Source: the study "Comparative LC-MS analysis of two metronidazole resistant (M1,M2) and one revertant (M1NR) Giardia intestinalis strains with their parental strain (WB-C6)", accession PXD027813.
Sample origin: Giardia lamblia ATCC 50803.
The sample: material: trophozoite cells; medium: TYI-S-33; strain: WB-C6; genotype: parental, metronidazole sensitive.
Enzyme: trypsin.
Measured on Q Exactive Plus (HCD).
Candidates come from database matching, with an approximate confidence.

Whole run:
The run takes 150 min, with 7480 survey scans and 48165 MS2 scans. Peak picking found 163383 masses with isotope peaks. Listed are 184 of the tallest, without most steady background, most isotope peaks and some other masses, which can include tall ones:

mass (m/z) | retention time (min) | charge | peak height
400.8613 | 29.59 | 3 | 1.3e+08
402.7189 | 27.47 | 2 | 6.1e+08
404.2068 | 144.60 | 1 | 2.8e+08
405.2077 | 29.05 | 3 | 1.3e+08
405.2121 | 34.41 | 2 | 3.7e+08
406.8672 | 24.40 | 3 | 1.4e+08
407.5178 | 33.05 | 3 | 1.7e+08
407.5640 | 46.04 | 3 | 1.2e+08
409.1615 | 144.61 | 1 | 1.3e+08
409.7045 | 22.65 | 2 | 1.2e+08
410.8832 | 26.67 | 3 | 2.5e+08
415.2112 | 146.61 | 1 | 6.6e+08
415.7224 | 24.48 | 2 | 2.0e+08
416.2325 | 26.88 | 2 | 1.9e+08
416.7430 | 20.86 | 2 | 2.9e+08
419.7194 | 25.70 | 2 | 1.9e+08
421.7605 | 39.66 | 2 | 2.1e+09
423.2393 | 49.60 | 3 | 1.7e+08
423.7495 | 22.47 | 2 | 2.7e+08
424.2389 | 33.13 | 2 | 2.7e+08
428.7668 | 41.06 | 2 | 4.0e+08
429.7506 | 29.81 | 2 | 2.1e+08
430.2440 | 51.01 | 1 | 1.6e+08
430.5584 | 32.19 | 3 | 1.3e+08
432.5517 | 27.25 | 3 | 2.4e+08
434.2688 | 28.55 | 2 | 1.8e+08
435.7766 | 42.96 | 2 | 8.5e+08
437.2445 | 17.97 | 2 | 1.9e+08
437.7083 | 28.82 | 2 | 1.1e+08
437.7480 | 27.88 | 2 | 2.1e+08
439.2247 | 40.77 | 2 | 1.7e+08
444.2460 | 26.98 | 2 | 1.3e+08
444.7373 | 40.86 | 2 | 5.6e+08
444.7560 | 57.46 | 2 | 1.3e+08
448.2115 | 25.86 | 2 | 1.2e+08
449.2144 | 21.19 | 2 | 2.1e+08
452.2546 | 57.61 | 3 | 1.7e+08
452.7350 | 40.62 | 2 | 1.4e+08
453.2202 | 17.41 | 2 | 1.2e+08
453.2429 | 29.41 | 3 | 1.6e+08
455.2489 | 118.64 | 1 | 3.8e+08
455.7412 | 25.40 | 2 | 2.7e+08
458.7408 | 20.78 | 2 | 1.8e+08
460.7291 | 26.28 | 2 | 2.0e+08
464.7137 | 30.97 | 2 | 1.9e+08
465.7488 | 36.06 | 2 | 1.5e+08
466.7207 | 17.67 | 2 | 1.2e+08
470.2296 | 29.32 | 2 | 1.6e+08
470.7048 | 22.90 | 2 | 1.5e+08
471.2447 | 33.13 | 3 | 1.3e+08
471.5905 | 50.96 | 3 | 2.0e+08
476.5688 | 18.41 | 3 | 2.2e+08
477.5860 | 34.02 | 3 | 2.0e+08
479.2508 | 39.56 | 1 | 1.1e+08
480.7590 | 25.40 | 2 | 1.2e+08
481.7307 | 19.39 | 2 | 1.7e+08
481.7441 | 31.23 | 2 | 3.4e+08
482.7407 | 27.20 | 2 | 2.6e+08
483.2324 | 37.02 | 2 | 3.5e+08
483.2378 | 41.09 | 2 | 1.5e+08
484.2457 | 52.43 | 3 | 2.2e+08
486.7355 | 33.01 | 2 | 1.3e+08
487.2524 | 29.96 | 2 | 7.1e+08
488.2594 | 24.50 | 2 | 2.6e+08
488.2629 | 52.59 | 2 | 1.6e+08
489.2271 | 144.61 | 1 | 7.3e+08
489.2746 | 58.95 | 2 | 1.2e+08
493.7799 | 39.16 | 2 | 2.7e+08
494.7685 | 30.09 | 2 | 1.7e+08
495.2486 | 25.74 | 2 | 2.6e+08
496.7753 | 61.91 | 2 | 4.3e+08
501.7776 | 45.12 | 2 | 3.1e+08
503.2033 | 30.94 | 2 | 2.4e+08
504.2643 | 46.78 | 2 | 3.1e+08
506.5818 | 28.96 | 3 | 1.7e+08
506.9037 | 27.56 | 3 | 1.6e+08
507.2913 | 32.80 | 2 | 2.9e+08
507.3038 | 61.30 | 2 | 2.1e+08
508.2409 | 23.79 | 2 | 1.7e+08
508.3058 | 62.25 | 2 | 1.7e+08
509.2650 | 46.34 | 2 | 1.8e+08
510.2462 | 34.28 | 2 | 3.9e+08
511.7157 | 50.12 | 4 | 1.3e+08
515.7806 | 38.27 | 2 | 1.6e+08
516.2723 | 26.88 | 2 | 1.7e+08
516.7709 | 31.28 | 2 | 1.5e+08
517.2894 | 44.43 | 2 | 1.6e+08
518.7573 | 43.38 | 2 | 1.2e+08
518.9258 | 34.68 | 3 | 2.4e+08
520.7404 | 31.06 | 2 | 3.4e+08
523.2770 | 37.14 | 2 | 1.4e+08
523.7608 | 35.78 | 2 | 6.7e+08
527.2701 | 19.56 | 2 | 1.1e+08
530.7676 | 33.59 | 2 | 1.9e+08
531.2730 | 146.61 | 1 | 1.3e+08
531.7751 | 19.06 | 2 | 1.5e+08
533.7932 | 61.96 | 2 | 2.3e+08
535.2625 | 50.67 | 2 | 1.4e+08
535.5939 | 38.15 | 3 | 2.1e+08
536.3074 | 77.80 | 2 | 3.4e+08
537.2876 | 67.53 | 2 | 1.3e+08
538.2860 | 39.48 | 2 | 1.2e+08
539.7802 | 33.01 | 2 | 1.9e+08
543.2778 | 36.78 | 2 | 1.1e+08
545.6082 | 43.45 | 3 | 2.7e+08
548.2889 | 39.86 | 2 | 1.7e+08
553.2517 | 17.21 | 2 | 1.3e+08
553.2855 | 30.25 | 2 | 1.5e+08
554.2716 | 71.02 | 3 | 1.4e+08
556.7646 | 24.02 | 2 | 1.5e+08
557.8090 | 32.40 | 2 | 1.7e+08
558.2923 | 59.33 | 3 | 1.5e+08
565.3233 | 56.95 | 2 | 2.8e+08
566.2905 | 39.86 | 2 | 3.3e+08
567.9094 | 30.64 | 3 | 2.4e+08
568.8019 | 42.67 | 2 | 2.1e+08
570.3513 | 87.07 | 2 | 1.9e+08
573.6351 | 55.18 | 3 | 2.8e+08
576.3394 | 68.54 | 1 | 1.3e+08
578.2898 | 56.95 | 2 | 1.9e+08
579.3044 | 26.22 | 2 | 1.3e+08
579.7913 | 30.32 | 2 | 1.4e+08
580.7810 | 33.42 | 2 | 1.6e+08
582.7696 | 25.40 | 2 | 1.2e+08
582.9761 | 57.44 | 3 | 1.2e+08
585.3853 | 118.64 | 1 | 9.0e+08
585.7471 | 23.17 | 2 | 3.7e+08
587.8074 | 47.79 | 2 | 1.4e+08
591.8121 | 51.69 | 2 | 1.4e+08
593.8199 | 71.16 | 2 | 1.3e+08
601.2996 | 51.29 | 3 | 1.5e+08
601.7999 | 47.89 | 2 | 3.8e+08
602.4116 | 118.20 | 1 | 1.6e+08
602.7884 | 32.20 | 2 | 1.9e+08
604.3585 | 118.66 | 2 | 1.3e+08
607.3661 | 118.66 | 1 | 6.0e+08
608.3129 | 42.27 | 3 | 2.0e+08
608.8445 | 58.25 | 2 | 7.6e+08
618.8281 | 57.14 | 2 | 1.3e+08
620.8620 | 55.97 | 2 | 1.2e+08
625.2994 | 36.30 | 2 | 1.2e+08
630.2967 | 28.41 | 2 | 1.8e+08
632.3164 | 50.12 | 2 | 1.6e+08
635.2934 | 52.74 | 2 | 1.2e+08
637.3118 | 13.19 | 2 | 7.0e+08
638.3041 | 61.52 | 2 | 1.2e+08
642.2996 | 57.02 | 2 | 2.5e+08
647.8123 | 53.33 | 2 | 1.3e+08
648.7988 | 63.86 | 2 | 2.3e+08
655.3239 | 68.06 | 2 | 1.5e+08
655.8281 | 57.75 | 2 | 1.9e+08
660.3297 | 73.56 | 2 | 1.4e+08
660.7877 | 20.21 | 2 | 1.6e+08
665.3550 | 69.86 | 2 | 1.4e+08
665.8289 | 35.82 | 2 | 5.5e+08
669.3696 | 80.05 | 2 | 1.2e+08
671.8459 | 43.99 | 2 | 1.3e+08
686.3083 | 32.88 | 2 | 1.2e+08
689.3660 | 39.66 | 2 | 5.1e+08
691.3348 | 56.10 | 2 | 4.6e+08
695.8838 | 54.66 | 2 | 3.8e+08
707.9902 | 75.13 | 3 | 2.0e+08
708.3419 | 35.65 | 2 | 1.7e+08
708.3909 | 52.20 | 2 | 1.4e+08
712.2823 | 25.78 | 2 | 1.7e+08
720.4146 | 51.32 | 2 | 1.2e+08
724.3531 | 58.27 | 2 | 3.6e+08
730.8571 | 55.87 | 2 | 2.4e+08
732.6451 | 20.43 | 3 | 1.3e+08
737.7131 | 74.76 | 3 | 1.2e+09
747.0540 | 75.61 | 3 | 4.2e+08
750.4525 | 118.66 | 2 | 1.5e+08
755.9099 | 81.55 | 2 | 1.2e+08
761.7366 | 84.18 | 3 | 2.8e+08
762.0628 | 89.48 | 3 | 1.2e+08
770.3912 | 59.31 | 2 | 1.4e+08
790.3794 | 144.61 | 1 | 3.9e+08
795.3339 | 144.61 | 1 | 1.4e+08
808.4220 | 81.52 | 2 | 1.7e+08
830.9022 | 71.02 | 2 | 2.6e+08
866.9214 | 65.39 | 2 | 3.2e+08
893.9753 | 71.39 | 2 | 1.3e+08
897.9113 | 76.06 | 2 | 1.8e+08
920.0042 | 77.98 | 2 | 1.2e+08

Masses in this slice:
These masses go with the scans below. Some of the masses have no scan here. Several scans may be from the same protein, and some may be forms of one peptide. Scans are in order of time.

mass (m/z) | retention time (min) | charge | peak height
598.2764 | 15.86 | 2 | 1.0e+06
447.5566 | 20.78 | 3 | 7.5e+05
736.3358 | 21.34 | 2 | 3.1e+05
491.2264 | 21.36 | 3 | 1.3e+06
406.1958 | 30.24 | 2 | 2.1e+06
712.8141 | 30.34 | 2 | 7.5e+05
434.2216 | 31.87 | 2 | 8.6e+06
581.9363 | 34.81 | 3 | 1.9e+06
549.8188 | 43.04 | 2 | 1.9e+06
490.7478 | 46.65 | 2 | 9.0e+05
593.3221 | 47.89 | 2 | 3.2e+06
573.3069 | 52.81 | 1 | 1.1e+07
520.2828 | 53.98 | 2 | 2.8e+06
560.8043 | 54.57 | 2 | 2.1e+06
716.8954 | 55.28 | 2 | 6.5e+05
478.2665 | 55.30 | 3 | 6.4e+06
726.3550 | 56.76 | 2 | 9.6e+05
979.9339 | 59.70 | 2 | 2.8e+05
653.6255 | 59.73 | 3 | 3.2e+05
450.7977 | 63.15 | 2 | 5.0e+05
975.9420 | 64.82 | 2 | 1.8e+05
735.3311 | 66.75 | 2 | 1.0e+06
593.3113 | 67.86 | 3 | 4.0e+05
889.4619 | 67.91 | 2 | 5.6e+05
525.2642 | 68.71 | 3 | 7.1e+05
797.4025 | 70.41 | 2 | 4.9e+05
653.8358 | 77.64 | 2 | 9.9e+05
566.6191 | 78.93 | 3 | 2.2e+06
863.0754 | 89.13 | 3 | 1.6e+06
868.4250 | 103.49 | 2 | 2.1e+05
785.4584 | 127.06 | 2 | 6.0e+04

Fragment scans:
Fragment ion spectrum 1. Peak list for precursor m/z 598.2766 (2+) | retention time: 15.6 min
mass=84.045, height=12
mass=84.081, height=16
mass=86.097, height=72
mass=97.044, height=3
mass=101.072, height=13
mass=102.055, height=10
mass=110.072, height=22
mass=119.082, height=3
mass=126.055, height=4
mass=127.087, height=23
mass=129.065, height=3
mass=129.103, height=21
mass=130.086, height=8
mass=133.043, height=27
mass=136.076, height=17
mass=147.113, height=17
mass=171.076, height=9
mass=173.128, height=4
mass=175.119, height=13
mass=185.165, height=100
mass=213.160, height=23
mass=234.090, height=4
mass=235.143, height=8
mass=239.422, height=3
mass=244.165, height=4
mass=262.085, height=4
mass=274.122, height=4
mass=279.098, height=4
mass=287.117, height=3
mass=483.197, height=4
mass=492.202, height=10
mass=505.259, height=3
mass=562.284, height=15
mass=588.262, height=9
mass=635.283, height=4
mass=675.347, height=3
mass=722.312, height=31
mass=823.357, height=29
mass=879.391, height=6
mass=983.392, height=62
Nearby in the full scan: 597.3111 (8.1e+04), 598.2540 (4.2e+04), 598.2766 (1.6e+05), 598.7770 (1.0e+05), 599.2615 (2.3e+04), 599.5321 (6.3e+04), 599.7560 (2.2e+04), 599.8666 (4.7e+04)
Sequence: VIC[+57.0215]TC[+57.0215]GGTAEK
Probability correct: 0.99
Close rivals: none found
Source protein: a variant or close relative of NADPH oxidoreductase (GL50803_0017150, A8BSH8)
Labelled peaks: 84.045 [imm. E-H2O], 84.081 [imm. K-NH3], 86.097 [imm. L/I], 102.055 [imm. E], 129.103 [y1-H2O], 130.086 [y1-NH3], 133.043 [imm. C(cam)], 147.113 [y1], 185.165 [a2], 213.160 [b2], 234.090 [int. C[+57.0215]T-CO], 262.085 [int. C[+57.0215]T], 274.122 [int. IC[+57.0215]], 483.197 [y9-H2O++], 492.202 [y9++], 505.259 [y5], 562.284 [y6], 722.312 [y7], 823.357 [y8], 983.392 [y9]

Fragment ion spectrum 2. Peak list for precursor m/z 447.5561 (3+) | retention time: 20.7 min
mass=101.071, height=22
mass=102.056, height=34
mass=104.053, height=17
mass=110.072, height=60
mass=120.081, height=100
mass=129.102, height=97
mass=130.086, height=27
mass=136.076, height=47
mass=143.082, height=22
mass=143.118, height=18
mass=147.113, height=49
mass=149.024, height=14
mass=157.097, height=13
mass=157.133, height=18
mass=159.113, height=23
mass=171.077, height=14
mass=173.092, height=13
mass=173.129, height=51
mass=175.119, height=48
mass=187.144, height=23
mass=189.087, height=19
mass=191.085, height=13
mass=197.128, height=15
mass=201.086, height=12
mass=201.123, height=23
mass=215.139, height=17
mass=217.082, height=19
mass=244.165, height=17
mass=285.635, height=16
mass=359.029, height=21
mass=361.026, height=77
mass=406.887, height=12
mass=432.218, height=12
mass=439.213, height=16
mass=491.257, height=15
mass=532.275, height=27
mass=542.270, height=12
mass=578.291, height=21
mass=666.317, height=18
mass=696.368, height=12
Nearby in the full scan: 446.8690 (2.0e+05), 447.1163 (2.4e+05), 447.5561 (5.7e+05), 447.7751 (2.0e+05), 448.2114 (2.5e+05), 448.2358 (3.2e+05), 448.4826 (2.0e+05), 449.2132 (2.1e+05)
Sequence: GDIHVGSPSSTQR
Probability correct: 0.70
Close rivals: other (confidence 0.30)
Source protein: Oxidation resistance protein 1 (GL50803_0060163, A0A644F835), if the peptide is right
Labelled peaks: 101.071 [imm. Q], 110.072 [imm. H], 175.119 [y1], 491.257 [y4], 578.291 [y5], 666.317 [b7]

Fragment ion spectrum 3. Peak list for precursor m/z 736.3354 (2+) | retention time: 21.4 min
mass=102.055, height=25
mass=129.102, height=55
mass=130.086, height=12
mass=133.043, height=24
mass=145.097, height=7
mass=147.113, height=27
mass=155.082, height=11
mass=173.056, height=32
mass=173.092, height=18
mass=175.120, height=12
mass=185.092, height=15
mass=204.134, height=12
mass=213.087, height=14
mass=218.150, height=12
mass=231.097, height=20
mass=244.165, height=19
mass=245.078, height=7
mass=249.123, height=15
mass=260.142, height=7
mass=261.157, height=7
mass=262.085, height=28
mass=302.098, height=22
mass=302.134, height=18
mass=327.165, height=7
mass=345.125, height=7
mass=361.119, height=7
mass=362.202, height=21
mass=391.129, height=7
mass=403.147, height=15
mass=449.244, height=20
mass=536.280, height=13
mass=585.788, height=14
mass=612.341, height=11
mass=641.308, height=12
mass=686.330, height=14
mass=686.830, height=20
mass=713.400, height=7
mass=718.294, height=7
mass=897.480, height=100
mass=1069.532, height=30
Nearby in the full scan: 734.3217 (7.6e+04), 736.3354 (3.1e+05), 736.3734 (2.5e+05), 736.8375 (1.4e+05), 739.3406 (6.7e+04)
Sequence: GDETGDPSTHLTNK
Probability correct: 0.99
Close rivals: none found
Source protein: KRI1-like family protein (GL50803_0010569, A8BK46)
Labelled peaks: 102.055 [imm. E], 129.102 [y1-H2O], 130.086 [y1-NH3], 147.113 [y1], 173.056 [b2], 185.092 [int. PS], 213.087 [int. DP], 231.097 [int. ET], 245.078 [int. DE], 261.157 [y2], 302.098 [b3], 362.202 [y3], 403.147 [b4], 449.244 [y8++], 536.280 [int. PSTHL], 585.788 [y11++], 612.341 [y5], 641.308 [y12-H2O++], 713.400 [y6], 897.480 [y8], 1069.532 [y10]

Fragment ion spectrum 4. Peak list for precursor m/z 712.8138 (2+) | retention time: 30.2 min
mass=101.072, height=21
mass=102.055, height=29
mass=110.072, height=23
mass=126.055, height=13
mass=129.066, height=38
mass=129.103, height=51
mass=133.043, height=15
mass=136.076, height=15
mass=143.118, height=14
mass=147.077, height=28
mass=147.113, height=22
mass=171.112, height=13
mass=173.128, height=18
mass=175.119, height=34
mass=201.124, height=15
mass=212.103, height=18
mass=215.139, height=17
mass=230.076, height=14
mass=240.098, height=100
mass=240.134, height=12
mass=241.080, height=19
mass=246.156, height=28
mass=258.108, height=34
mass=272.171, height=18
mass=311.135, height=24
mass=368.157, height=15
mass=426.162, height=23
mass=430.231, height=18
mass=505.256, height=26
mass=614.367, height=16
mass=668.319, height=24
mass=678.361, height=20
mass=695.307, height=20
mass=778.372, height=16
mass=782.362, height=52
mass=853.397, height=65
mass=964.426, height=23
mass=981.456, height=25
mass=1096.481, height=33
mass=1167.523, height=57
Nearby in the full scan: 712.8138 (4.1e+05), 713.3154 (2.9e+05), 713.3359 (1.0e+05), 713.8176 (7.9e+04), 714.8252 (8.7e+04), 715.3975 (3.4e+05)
Sequence: EQADQANYC[+57.0215]VAR
Probability correct: 0.99
Close rivals: none found
Source protein: Uncharacterized protein (GL50803_0017627, A8BW25)
Labelled peaks: 101.072 [imm. Q], 102.055 [a1], 133.043 [imm. C(cam)], 136.076 [imm. Y], 143.118 [int. VA-CO], 171.112 [int. VA], 175.119 [y1], 240.098 [b2-H2O], 241.080 [b2-NH3], 246.156 [y2], 258.108 [b2], 311.135 [b3-H2O], 426.162 [b4-H2O], 505.256 [y4], 668.319 [y5], 782.362 [y6], 853.397 [y7], 964.426 [y8-NH3], 981.456 [y8], 1096.481 [y9], 1167.523 [y10]

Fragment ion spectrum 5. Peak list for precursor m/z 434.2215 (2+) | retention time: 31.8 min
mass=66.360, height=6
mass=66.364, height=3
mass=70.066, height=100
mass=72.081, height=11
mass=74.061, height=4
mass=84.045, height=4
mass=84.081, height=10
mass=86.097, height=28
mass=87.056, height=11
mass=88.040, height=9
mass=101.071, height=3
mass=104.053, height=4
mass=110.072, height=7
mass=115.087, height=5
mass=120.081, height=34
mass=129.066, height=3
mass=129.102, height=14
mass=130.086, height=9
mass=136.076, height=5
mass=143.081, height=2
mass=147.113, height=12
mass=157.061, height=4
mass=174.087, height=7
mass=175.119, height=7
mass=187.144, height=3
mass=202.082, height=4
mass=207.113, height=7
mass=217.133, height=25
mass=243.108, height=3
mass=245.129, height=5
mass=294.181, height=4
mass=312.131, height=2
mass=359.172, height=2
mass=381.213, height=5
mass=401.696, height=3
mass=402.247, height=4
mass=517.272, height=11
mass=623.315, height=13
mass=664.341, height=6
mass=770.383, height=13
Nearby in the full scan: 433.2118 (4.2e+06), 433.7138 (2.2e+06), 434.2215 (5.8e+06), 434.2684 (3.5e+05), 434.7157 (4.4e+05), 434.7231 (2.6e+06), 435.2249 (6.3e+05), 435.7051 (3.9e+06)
Sequence: PFNQSFK
Probability correct: 0.99
Close rivals: none found
Source protein: NADPH oxidoreductase (GL50803_0017150, A8BSH8)
Labelled peaks: 70.066 [imm. P], 84.045 [imm. Q-NH3], 84.081 [imm. K-NH3], 87.056 [imm. N], 101.071 [imm. Q], 120.081 [imm. F], 129.102 [y1-H2O], 130.086 [y1-NH3], 147.113 [y1], 217.133 [a2], 243.108 [int. NQ], 245.129 [b2], 294.181 [y2], 359.172 [b3], 381.213 [y3], 623.315 [y5], 770.383 [y6]

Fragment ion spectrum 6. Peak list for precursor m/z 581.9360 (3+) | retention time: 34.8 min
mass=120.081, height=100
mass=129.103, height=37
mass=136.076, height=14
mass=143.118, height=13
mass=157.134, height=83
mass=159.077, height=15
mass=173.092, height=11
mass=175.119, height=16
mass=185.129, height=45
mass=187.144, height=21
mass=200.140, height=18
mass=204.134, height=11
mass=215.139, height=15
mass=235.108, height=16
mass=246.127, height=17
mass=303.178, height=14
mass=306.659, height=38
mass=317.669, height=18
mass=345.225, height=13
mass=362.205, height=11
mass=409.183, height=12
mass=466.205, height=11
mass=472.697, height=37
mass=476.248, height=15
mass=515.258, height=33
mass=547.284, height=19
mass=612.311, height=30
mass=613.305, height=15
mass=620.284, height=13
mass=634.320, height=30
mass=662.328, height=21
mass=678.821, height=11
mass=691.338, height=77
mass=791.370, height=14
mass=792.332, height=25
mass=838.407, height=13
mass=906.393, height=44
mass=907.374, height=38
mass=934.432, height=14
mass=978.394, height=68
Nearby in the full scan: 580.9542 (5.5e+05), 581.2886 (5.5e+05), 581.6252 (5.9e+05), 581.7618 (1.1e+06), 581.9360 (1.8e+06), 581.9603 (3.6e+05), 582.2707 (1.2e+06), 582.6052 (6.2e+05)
Sequence: AEAHGPVEDFGSANSAGK
Probability correct: 0.99
Close rivals: none found
Source protein: Transitional endoplasmic reticulum ATPase (GL50803_008524, A8BBB7)
Labelled peaks: 120.081 [imm. F], 129.103 [y1-H2O], 173.092 [a2], 204.134 [y2], 362.205 [y4], 409.183 [b4], 466.205 [b5], 476.248 [y5], 547.284 [y6], 634.320 [y7], 662.328 [b7], 691.338 [y8], 791.370 [b8], 838.407 [y9], 906.393 [b9]
Probable second peptide in the scan: AIADGDC[+57.0215]DGLR, 2+, precursor 581.76. Ions: 175.119 [y1], 185.129 [b2], 345.225 [y3], 620.284 [y5], 792.332 [y7], 978.394 [y9]

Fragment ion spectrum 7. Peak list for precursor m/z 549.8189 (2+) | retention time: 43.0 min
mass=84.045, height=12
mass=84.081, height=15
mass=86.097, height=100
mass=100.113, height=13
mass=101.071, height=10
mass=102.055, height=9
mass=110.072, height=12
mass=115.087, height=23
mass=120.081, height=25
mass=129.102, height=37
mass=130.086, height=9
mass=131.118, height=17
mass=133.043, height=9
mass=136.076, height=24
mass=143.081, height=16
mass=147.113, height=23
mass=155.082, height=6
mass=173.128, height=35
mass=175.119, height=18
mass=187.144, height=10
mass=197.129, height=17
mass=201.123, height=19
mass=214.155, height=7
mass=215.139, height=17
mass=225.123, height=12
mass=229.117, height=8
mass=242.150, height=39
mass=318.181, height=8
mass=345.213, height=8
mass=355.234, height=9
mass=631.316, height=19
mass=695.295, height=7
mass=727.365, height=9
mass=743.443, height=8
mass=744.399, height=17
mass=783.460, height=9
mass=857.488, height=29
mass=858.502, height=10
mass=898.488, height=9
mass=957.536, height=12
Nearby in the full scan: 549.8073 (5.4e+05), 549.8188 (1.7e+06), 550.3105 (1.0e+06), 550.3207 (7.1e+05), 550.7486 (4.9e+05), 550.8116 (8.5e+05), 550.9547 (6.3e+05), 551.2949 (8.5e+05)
Sequence: LQLIAQQER
Probability correct: 0.98
Close rivals: none found
Source protein: Leucine carboxyl methyltransferase 1 (GL50803_0010516, A8BPQ4)
Labelled peaks: 84.045 [imm. E-H2O], 86.097 [imm. L/I], 101.071 [imm. Q], 102.055 [imm. E], 175.119 [y1], 214.155 [a2], 225.123 [b2-NH3], 242.150 [b2], 355.234 [b3], 631.316 [y5], 744.399 [y6], 857.488 [y7]

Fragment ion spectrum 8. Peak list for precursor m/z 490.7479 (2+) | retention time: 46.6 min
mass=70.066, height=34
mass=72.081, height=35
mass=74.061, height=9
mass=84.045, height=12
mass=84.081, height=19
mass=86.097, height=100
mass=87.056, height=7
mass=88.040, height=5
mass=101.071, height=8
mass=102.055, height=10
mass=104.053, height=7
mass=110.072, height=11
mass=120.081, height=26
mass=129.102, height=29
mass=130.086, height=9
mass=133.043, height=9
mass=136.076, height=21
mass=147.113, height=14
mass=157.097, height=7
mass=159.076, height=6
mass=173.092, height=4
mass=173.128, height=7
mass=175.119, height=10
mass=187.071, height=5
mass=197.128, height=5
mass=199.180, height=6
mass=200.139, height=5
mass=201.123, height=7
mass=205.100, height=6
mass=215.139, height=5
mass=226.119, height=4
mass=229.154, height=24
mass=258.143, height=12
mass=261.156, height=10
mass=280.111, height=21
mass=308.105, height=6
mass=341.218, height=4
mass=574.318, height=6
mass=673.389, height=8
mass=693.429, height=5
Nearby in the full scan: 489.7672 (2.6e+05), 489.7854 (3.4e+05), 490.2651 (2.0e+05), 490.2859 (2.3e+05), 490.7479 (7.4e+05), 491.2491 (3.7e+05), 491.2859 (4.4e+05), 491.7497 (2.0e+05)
Sequence: C[+57.0215]FVEALNK
Probability correct: 0.99
Close rivals: none found
Source protein: Uncharacterized protein (GL50803_0017627, A8BW25)
Labelled peaks: 72.081 [imm. V], 84.045 [imm. E-H2O], 84.081 [imm. K-NH3], 86.097 [imm. L/I], 87.056 [imm. N], 102.055 [imm. E], 120.081 [imm. F], 129.102 [y1-H2O], 130.086 [y1-NH3], 133.043 [a1], 147.113 [y1], 261.156 [y2], 280.111 [a2], 308.105 [b2], 574.318 [y5], 673.389 [y6]

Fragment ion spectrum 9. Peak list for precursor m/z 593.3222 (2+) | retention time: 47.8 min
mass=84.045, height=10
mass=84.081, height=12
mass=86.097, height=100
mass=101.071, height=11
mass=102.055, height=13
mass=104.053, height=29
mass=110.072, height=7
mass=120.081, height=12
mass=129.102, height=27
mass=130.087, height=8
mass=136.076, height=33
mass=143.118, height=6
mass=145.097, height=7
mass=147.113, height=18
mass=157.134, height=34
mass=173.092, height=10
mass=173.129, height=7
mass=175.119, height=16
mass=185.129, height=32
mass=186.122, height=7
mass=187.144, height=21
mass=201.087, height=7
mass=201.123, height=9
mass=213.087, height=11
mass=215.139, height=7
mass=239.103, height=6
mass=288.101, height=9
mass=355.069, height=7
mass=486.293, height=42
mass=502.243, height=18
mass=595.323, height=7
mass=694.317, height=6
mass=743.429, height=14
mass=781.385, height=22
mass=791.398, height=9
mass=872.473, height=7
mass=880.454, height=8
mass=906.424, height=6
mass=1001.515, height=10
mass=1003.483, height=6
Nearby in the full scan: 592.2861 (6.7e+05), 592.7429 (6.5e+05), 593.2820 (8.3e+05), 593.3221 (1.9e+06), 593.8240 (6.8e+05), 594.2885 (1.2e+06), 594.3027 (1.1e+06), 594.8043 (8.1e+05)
Sequence: LAEESGIPLEK
Probability correct: 0.99
Close rivals: none found
Source protein: KRI1-like family protein (GL50803_0010569, A8BK46)
Labelled peaks: 84.045 [imm. E-H2O], 84.081 [imm. K-NH3], 86.097 [imm. L/I], 102.055 [imm. E], 129.102 [y1-H2O], 130.087 [y1-NH3], 147.113 [y1], 157.134 [a2], 173.092 [int. AE-CO], 185.129 [b2], 201.087 [int. AE], 486.293 [y4], 743.429 [y7], 872.473 [y8], 1001.515 [y9]

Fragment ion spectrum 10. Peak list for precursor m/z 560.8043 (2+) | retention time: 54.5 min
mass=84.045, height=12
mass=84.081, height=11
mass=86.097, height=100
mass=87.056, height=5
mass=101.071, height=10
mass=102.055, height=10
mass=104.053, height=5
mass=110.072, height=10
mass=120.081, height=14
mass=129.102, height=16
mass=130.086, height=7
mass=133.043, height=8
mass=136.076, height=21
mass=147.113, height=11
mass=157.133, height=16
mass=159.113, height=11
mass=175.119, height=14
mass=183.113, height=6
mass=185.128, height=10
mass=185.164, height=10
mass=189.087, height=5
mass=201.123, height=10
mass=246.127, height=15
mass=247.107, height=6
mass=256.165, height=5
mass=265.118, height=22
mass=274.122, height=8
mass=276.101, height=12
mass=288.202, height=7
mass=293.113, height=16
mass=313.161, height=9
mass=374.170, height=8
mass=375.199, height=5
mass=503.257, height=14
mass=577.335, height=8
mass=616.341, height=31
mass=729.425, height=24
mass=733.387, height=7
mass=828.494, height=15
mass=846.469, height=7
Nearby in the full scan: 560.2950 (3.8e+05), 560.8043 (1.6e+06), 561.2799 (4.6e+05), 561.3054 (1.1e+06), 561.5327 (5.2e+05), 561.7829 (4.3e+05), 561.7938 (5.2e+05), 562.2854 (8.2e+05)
Sequence: EYVILQAER
Probability correct: 0.99
Close rivals: none found
Source protein: Uncharacterized protein (GL50803_009121, A8B7R1)
Labelled peaks: 84.045 [imm. E-H2O], 86.097 [imm. L/I], 101.071 [imm. Q], 102.055 [a1], 136.076 [imm. Y], 175.119 [y1], 265.118 [a2], 293.113 [b2], 374.170 [b3-H2O], 375.199 [y3], 503.257 [y4], 616.341 [y5], 729.425 [y6], 828.494 [y7]

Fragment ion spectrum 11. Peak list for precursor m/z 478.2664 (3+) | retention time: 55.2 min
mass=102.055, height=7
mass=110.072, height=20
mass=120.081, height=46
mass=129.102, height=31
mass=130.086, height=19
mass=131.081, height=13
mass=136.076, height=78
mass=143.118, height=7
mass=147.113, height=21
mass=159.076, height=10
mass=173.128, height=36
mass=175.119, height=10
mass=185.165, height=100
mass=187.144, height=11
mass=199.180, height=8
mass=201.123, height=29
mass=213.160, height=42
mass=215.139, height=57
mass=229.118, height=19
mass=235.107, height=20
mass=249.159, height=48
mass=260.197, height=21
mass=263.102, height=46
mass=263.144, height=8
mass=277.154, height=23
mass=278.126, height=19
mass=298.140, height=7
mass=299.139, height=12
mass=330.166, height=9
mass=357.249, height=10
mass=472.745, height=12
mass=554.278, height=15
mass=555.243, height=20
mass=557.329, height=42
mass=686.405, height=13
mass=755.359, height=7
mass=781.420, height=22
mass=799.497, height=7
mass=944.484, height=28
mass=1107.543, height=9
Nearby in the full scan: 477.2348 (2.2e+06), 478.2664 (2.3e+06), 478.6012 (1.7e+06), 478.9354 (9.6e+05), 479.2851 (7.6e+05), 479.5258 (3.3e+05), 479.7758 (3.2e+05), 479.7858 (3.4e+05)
Sequence: IVLYYSHPAELK
Probability correct: 0.99
Close rivals: none found
Source protein: NADPH oxidoreductase (GL50803_0017150, A8BSH8)
Labelled peaks: 102.055 [imm. E], 110.072 [imm. H], 129.102 [y1-H2O], 130.086 [y1-NH3], 136.076 [imm. Y], 147.113 [y1], 185.165 [a2], 213.160 [b2], 249.159 [int. LY-CO], 260.197 [y2], 277.154 [int. LY], 298.140 [int. PAE], 472.745 [y8++], 554.278 [y9++], 557.329 [y5], 781.420 [y7], 944.484 [y8], 1107.543 [y9]

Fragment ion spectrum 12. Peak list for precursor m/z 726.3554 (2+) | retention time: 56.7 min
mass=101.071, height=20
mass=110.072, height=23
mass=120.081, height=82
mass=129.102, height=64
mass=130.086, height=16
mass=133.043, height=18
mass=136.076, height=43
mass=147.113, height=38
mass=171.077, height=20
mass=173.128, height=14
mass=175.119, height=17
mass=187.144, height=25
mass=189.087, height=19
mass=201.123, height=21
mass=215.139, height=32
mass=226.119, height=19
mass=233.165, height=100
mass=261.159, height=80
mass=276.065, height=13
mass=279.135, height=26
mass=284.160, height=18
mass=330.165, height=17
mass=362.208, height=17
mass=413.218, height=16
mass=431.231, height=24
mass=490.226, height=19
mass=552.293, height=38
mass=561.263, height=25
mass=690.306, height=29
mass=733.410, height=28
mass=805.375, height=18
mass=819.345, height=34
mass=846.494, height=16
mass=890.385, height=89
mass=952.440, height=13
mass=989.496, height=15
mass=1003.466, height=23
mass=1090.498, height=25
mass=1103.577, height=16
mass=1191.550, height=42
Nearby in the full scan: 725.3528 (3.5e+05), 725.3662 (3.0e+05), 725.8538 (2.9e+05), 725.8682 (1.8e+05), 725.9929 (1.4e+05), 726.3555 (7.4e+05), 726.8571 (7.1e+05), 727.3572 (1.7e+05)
Sequence: LFTSIAEEANDNK
Probability correct: 0.99
Close rivals: none found
Source protein: Transitional endoplasmic reticulum ATPase (GL50803_008524, A8BBB7)
Labelled peaks: 120.081 [imm. F], 129.102 [y1-H2O], 130.086 [y1-NH3], 147.113 [y1], 171.077 [int. TS-H2O], 173.128 [int. SI-CO], 189.087 [int. TS], 201.123 [int. SI], 233.165 [a2], 261.159 [b2], 362.208 [b3], 431.231 [b4-H2O], 490.226 [y4], 561.263 [y5], 690.306 [y6], 819.345 [y7], 890.385 [y8], 1003.466 [y9], 1090.498 [y10], 1191.550 [b11]

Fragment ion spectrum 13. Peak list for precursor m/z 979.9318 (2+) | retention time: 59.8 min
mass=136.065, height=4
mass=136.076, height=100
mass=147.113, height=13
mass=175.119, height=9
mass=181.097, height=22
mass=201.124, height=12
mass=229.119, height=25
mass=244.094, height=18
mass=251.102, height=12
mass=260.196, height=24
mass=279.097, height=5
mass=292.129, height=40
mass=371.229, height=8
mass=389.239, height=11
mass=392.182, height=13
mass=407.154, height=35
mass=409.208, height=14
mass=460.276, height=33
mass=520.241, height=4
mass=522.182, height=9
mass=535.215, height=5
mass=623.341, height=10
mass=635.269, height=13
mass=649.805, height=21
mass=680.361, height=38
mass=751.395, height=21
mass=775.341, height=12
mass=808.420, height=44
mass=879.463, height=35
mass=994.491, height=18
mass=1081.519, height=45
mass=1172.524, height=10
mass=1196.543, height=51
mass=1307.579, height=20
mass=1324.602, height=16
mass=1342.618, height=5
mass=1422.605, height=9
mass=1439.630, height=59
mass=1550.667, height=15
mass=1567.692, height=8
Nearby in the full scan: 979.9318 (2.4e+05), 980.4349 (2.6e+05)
Sequence: IDYQDQDSDAGAGYAELK
Probability correct: 0.99
Close rivals: none found
Source protein: Uncharacterized protein (GL50803_0017627, A8BW25)
Labelled peaks: 136.076 [imm. Y], 147.113 [y1], 201.124 [a2], 229.119 [b2], 244.094 [int. QD], 251.102 [int. DY-CO], 260.196 [y2], 279.097 [int. DY], 292.129 [int. YQ], 371.229 [y3-H2O], 389.239 [y3], 392.182 [b3], 407.154 [int. DYQ], 460.276 [y4], 520.241 [b4], 522.182 [int. DYQD], 535.215 [int. YQDQ], 623.341 [y5], 635.269 [b5], 680.361 [y6], 751.395 [y7], 775.341 [y15-H2O++], 808.420 [y8], 879.463 [y9], 994.491 [y10], 1081.519 [y11], 1196.543 [y12], 1307.579 [y13-NH3], 1324.602 [y13], 1422.605 [y14-NH3], 1439.630 [y14], 1550.667 [y15-NH3], 1567.692 [y15]

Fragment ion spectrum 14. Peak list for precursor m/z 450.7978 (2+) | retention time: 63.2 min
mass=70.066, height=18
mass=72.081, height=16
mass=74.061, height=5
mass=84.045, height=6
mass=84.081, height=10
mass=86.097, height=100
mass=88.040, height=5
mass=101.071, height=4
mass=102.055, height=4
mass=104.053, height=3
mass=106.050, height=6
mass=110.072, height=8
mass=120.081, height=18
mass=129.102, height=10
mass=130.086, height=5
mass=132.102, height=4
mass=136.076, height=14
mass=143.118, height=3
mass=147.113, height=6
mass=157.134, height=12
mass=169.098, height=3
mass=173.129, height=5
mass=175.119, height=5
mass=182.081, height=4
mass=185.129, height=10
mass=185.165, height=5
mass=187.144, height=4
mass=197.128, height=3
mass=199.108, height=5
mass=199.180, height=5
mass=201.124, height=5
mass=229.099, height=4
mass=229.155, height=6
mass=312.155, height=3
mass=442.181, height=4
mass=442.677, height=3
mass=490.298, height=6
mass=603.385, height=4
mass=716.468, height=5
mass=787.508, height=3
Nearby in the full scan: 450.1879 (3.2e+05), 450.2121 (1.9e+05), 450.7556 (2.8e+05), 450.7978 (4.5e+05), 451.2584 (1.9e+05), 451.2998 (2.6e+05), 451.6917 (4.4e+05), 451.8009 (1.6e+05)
Sequence: IALLLTTR
Probability correct: 0.99
Close rivals: none found
Source protein: Uncharacterized protein (GL50803_004627, A8B3L0)
Labelled peaks: 74.061 [imm. T], 86.097 [imm. L/I], 157.134 [a2], 175.119 [y1], 185.129 [b2], 490.298 [y4], 603.385 [y5], 716.468 [y6], 787.508 [y7]

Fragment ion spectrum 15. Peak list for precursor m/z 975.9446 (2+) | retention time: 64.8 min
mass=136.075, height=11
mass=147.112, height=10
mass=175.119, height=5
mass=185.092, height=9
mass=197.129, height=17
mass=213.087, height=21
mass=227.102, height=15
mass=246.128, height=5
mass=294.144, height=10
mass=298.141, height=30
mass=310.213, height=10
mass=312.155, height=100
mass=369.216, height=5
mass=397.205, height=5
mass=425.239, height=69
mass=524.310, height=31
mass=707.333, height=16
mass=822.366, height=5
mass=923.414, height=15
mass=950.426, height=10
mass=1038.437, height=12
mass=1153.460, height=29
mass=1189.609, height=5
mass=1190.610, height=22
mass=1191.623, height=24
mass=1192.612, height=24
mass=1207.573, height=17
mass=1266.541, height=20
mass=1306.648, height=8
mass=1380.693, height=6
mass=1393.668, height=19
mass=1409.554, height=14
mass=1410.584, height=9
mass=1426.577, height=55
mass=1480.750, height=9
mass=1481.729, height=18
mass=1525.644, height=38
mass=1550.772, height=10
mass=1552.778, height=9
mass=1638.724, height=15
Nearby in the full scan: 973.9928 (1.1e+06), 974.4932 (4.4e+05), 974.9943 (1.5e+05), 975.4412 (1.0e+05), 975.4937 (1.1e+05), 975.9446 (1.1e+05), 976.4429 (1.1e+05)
Sequence: DPVLVC[+57.0215]LDDTDNGNTSSK via the M+1 peak
Probability correct: 0.99
Close rivals: none found
Source protein: Uncharacterized protein (GL50803_0017627, A8BW25)
Labelled peaks: 147.112 [y1], 185.092 [a2], 197.129 [int. PV], 213.087 [b2], 294.144 [b3-H2O], 310.213 [int. PVL], 312.155 [b3], 425.239 [b4], 524.310 [b5], 707.333 [y7], 822.366 [y8], 923.414 [y9], 1038.437 [y10], 1153.460 [y11], 1266.541 [y12], 1409.554 [y13-NH3], 1426.577 [y13], 1525.644 [y14], 1638.724 [y15]

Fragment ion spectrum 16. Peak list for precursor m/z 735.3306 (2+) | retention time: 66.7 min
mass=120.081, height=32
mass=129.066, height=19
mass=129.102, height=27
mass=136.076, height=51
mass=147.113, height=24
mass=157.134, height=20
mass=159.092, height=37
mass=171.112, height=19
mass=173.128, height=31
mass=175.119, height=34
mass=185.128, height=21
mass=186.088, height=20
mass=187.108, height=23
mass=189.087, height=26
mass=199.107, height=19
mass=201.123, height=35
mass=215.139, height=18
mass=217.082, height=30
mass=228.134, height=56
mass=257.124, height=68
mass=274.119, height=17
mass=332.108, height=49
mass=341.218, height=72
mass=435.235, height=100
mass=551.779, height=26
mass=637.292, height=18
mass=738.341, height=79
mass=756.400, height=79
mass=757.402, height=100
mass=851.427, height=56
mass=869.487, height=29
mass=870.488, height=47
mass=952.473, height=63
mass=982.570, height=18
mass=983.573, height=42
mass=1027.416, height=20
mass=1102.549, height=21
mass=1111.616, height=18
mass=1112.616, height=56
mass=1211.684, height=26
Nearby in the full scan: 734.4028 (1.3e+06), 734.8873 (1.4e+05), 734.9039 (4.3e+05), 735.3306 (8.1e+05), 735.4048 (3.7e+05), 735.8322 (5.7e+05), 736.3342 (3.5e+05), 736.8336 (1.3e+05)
Sequence: SEDWTITSDPYR
Probability correct: 0.99
Close rivals: none found
Source protein: Uncharacterized protein (GL50803_009121, A8B7R1)
Labelled peaks: 136.076 [imm. Y], 159.092 [imm. W], 175.119 [y1], 189.087 [a2], 217.082 [b2], 332.108 [b3], 435.235 [y3], 637.292 [y5], 738.341 [y6], 851.427 [y7], 952.473 [y8]
Probable second peptide in the scan: AGQVEIIPNELGAR, 2+, precursor 733.90. Ions: 129.066 [b2], 257.124 [b3], 756.400 [y7], 869.487 [y8], 982.570 [y9], 1111.616 [y10]

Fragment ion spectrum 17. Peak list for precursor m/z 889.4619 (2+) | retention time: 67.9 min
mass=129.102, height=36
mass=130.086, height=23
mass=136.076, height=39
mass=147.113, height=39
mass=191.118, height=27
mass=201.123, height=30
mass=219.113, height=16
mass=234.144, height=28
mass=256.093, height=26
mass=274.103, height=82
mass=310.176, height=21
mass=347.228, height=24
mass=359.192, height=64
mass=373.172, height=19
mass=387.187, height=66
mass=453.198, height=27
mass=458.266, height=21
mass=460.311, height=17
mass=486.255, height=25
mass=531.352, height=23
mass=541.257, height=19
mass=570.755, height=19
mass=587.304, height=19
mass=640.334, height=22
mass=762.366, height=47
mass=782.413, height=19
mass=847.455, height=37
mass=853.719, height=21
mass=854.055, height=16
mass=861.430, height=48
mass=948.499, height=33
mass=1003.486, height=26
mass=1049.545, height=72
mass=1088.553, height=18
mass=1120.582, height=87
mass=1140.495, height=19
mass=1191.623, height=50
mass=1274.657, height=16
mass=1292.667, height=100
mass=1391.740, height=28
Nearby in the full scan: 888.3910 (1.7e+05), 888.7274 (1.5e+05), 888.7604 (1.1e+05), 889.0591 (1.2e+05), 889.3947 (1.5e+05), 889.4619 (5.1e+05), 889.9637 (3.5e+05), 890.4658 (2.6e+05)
Sequence: ASDIVTAATTSNDALLSK
Probability correct: 0.99
Close rivals: none found
Source protein: Leucine carboxyl methyltransferase 1 (GL50803_0010516, A8BPQ4)
Labelled peaks: 129.102 [y1-H2O], 130.086 [y1-NH3], 147.113 [y1], 201.123 [int. VT], 234.144 [y2], 256.093 [b3-H2O], 274.103 [b3], 347.228 [y3], 359.192 [a4], 387.187 [b4], 460.311 [y4], 486.255 [b5], 531.352 [y5], 587.304 [b6], 640.334 [b7-H2O], 847.455 [y8], 948.499 [y9], 1049.545 [y10], 1120.582 [y11], 1191.623 [y12], 1274.657 [y13-H2O], 1292.667 [y13], 1391.740 [y14]

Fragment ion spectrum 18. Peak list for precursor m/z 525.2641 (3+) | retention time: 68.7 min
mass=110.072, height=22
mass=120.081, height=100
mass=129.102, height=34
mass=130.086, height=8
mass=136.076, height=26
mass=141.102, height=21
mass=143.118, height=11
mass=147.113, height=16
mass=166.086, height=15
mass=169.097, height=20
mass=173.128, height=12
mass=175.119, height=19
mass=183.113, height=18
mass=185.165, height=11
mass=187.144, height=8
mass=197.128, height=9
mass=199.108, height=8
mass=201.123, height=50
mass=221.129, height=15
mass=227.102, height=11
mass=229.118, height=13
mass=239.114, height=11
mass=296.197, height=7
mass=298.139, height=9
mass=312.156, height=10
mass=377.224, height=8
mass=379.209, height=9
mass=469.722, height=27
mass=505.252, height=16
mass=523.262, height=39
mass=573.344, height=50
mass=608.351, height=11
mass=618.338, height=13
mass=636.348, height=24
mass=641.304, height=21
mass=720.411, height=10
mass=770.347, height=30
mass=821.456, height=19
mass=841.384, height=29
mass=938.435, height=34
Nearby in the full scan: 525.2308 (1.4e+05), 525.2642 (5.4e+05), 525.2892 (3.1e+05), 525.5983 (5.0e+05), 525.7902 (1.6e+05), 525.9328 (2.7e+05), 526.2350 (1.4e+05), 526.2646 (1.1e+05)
Sequence: HTVGGALPAEDFFGR
Probability correct: 0.99
Close rivals: none found
Source protein: Uncharacterized protein (GL50803_004627, A8B3L0)
Labelled peaks: 110.072 [imm. H], 120.081 [imm. F], 141.102 [int. PA-CO], 169.097 [int. PA], 173.128 [int. TV-CO], 175.119 [y1], 183.113 [int. TV-H2O], 201.123 [int. TV], 239.114 [b2], 298.139 [int. PAE], 379.209 [y3], 469.722 [y8++], 505.252 [b6-H2O], 523.262 [b6], 608.351 [a7], 618.338 [b7-H2O], 636.348 [b7], 641.304 [y5], 770.347 [y6], 841.384 [y7], 938.435 [y8]

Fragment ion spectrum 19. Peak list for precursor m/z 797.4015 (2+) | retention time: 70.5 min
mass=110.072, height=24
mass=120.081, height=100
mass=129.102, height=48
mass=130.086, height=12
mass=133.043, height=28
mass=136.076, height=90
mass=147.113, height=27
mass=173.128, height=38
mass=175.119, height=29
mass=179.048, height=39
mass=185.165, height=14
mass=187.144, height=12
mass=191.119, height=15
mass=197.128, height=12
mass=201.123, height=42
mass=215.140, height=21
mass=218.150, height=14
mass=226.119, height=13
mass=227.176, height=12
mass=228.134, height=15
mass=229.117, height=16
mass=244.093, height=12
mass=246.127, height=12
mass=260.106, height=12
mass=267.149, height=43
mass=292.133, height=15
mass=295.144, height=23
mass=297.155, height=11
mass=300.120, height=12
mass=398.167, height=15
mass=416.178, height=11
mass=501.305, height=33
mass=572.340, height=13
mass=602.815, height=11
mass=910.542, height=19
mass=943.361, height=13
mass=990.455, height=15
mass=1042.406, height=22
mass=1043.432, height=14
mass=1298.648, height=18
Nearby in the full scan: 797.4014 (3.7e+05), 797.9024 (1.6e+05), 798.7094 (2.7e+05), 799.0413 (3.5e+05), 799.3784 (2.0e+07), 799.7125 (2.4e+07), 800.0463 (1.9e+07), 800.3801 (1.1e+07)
Sequence: FFSDDALPQAPASVK via the M+1 peak
Probability correct: 0.80
Close rivals: other (confidence 0.20)
Source protein: KRI1-like family protein (GL50803_0010569, A8BK46), if the peptide is right
Labelled peaks: 120.081 [imm. F], 129.102 [y1-H2O], 130.086 [y1-NH3], 147.113 [y1], 267.149 [a2], 295.144 [b2], 297.155 [int. PQA], 501.305 [y5], 572.340 [y6], 910.542 [y9], 1298.648 [y13]

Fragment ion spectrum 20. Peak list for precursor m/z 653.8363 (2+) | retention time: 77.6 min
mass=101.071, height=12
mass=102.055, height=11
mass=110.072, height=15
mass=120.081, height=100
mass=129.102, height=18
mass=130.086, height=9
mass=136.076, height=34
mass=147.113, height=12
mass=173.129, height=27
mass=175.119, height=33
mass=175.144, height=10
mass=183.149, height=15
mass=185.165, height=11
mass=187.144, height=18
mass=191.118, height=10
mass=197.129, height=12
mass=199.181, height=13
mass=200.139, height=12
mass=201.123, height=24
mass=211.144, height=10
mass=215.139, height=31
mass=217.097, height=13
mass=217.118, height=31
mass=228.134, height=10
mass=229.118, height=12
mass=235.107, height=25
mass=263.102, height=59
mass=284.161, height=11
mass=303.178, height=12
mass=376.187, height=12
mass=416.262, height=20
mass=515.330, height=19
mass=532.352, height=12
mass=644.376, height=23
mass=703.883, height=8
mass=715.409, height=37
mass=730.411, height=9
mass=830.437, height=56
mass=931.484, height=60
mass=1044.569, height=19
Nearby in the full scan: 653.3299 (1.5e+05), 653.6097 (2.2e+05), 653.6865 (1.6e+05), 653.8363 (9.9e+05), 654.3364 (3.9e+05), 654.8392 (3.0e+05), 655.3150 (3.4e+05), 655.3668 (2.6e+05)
Sequence: FDLTDAEVLQR
Probability correct: 0.99
Close rivals: none found
Source protein: Uncharacterized protein (GL50803_0017627, A8BW25)
Labelled peaks: 101.071 [imm. Q], 102.055 [imm. E], 120.081 [imm. F], 175.119 [y1], 187.144 [int. LT-CO], 197.129 [int. LT-H2O], 201.123 [int. DL-CO], 215.139 [int. LT], 229.118 [int. DL], 235.107 [a2], 263.102 [b2], 303.178 [y2], 376.187 [b3], 416.262 [y3], 515.330 [y4], 644.376 [y5], 715.409 [y6], 830.437 [y7], 931.484 [y8], 1044.569 [y9]

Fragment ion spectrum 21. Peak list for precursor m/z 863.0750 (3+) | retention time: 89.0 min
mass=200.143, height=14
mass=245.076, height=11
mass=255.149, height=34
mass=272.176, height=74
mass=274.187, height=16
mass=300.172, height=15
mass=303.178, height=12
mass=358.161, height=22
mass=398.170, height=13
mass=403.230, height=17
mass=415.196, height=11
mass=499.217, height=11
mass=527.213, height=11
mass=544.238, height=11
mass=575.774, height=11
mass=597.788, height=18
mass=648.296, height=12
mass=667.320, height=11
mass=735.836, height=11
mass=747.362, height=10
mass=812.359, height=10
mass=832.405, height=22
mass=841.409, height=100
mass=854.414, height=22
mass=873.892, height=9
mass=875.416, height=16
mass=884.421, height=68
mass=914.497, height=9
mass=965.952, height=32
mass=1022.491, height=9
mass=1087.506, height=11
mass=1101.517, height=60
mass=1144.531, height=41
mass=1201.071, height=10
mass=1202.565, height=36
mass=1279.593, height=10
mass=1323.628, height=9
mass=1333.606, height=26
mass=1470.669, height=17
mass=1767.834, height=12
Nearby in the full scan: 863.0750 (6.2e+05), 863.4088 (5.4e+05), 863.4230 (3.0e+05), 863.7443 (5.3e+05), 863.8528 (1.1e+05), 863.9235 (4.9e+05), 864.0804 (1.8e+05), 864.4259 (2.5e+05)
Sequence: WLDELYPSLHMTPEQVSEEQR
Probability correct: 0.99
Close rivals: none found
Source protein: NADPH oxidoreductase (GL50803_0017150, A8BSH8)
Labelled peaks: 245.076 [int. DE], 272.176 [a2], 300.172 [b2], 303.178 [y2], 358.161 [int. LDE], 415.196 [b3], 544.238 [b4], 648.296 [y5], 667.320 [int. PSLHMT], 735.836 [y12++], 747.362 [y6], 875.416 [y7], 884.421 [y15++], 965.952 [y16++], 1022.491 [y17++], 1101.517 [y9], 1144.531 [y19++], 1201.071 [y20++], 1202.565 [y10], 1333.606 [y11], 1470.669 [y12], 1767.834 [y15]

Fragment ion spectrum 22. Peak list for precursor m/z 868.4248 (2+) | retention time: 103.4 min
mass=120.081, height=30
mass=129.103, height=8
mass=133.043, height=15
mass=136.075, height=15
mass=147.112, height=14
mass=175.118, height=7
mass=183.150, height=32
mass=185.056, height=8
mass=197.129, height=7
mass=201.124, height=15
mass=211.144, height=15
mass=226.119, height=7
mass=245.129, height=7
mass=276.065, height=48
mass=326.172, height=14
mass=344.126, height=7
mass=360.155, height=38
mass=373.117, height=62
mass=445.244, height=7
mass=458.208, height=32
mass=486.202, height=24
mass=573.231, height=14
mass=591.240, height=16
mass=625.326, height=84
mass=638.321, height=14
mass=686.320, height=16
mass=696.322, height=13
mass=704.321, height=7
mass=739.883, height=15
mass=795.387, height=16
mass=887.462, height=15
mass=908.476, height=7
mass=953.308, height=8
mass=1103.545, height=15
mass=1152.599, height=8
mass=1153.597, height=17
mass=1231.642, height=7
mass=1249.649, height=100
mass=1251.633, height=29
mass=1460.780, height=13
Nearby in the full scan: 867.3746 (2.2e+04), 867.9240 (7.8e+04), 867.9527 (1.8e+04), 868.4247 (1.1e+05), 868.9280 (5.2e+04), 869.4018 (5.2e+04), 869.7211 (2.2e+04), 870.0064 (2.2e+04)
Sequence: C[+57.0215]DPLPPFIVFADTDK via the M+1 peak
Probability correct: 0.99
Close rivals: none found
Source protein: NADPH oxidoreductase (GL50803_0017150, A8BSH8)
Labelled peaks: 120.081 [imm. F], 129.103 [y1-H2O], 133.043 [a1], 147.112 [y1], 183.150 [int. PL-CO], 211.144 [int. PL], 245.129 [int. PF], 276.065 [b2], 326.172 [int. DPL], 373.117 [b3], 458.208 [a4], 486.202 [b4], 625.326 [y11++], 696.322 [y6], 795.387 [y7], 908.476 [y8], 1152.599 [y10], 1153.597 [y10 isotope], 1231.642 [y11-H2O], 1249.649 [y11]

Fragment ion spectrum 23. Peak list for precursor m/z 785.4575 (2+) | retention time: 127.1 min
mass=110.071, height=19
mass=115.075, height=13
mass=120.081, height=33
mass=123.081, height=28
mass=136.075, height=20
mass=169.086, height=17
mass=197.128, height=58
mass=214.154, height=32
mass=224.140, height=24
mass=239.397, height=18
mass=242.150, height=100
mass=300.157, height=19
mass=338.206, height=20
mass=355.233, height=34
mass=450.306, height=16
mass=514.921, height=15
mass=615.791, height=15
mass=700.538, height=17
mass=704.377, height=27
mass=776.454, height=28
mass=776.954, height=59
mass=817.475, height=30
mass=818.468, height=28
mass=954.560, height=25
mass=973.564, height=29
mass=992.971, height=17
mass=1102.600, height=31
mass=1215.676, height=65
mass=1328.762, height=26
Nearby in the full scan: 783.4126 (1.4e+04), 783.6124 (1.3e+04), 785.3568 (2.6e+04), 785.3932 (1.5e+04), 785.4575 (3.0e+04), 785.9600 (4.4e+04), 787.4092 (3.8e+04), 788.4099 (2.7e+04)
Sequence: QLILEGVISELLDK
Probability correct: 0.90
Close rivals: none found
Source protein: Transitional endoplasmic reticulum ATPase (GL50803_008524, A8BBB7)
Labelled peaks: 214.154 [a2], 224.140 [b2-H2O], 242.150 [b2], 300.157 [int. LEG], 338.206 [b3-NH3], 355.233 [b3], 450.306 [b4-H2O], 704.377 [y6], 776.454 [prec-H2O++], 776.954 [prec-NH3++], 817.475 [y7], 973.564 [y9], 1102.600 [y10], 1215.676 [y11], 1328.762 [y12]

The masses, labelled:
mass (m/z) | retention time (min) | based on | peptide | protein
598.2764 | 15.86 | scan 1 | VIC[+57.0215]TC[+57.0215]GGTAEK | a variant or close relative of NADPH oxidoreductase (A8BSH8)
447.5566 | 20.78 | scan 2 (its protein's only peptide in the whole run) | GDIHVGSPSSTQR (uncertain) | Oxidation resistance protein 1 (A0A644F835), if the peptide is right (rests on one peptide)
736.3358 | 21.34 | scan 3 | GDETGDPSTHLTNK | KRI1-like family protein (A8BK46)
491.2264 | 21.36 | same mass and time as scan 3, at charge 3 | GDETGDPSTHLTNK | KRI1-like family protein (A8BK46)
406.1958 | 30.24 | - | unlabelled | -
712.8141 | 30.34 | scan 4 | EQADQANYC[+57.0215]VAR | Uncharacterized protein (A8BW25)
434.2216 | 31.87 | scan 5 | PFNQSFK | NADPH oxidoreductase (A8BSH8)
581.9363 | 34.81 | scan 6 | AEAHGPVEDFGSANSAGK | Transitional endoplasmic reticulum ATPase (A8BBB7)
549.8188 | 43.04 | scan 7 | LQLIAQQER | Leucine carboxyl methyltransferase 1 (A8BPQ4)
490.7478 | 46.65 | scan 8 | C[+57.0215]FVEALNK | Uncharacterized protein (A8BW25)
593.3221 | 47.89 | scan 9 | LAEESGIPLEK | KRI1-like family protein (A8BK46)
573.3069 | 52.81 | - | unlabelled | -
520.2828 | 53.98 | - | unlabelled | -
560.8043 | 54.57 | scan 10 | EYVILQAER | Uncharacterized protein (A8B7R1)
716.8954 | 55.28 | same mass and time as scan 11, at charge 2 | IVLYYSHPAELK | NADPH oxidoreductase (A8BSH8)
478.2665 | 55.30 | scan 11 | IVLYYSHPAELK | NADPH oxidoreductase (A8BSH8)
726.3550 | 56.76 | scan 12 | LFTSIAEEANDNK | Transitional endoplasmic reticulum ATPase (A8BBB7)
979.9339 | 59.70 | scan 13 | IDYQDQDSDAGAGYAELK | Uncharacterized protein (A8BW25)
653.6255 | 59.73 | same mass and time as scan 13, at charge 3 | IDYQDQDSDAGAGYAELK | Uncharacterized protein (A8BW25)
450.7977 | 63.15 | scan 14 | IALLLTTR | Uncharacterized protein (A8B3L0)
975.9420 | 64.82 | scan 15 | DPVLVC[+57.0215]LDDTDNGNTSSK via the M+1 peak | Uncharacterized protein (A8BW25)
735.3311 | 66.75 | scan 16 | SEDWTITSDPYR | Uncharacterized protein (A8B7R1)
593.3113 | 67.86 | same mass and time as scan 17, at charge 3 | ASDIVTAATTSNDALLSK | Leucine carboxyl methyltransferase 1 (A8BPQ4)
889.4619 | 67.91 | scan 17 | ASDIVTAATTSNDALLSK | Leucine carboxyl methyltransferase 1 (A8BPQ4)
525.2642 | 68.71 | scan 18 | HTVGGALPAEDFFGR | Uncharacterized protein (A8B3L0)
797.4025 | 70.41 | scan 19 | FFSDDALPQAPASVK via the M+1 peak (uncertain) | KRI1-like family protein (A8BK46), if the peptide is right
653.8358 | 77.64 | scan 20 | FDLTDAEVLQR | Uncharacterized protein (A8BW25)
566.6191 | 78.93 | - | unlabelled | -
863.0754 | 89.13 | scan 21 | WLDELYPSLHMTPEQVSEEQR | NADPH oxidoreductase (A8BSH8)
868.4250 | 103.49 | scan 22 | C[+57.0215]DPLPPFIVFADTDK via the M+1 peak | NADPH oxidoreductase (A8BSH8)
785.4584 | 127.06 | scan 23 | QLILEGVISELLDK | Transitional endoplasmic reticulum ATPase (A8BBB7)

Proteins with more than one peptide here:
- Scans 1, 5, 11, 21 and 22: 5 peptides of NADPH oxidoreductase (GL50803_0017150, A8BSH8) or of its close relatives.
- Scans 3 and 9: 2 peptides of KRI1-like family protein (GL50803_0010569, A8BK46). These scans cover residues 104-117 and 269-279 of its 505 residues. Scan 19 may belong here too.
- Scans 4, 8, 13, 15 and 20: 5 peptides of Uncharacterized protein (GL50803_0017627, A8BW25). These scans cover residues 286-296, 356-373, 401-418, 672-683 and 860-867 of its 1306 residues.
- Scans 6, 12 and 23: 3 peptides of Transitional endoplasmic reticulum ATPase (GL50803_008524, A8BBB7). These scans cover residues 61-78, 224-236 and 319-332 of its 429 residues.
- Scans 7 and 17: 2 peptides of Leucine carboxyl methyltransferase 1 (GL50803_0010516, A8BPQ4). These scans cover residues 6-23 and 95-103 of its 364 residues.
- Scans 10 and 16: 2 peptides of Uncharacterized protein (GL50803_009121, A8B7R1). These scans cover residues 57-65 and 226-237 of its 379 residues.
- Scans 14 and 18: 2 peptides of Uncharacterized protein (GL50803_004627, A8B3L0). These scans cover residues 531-545 and 658-665 of its 1065 residues.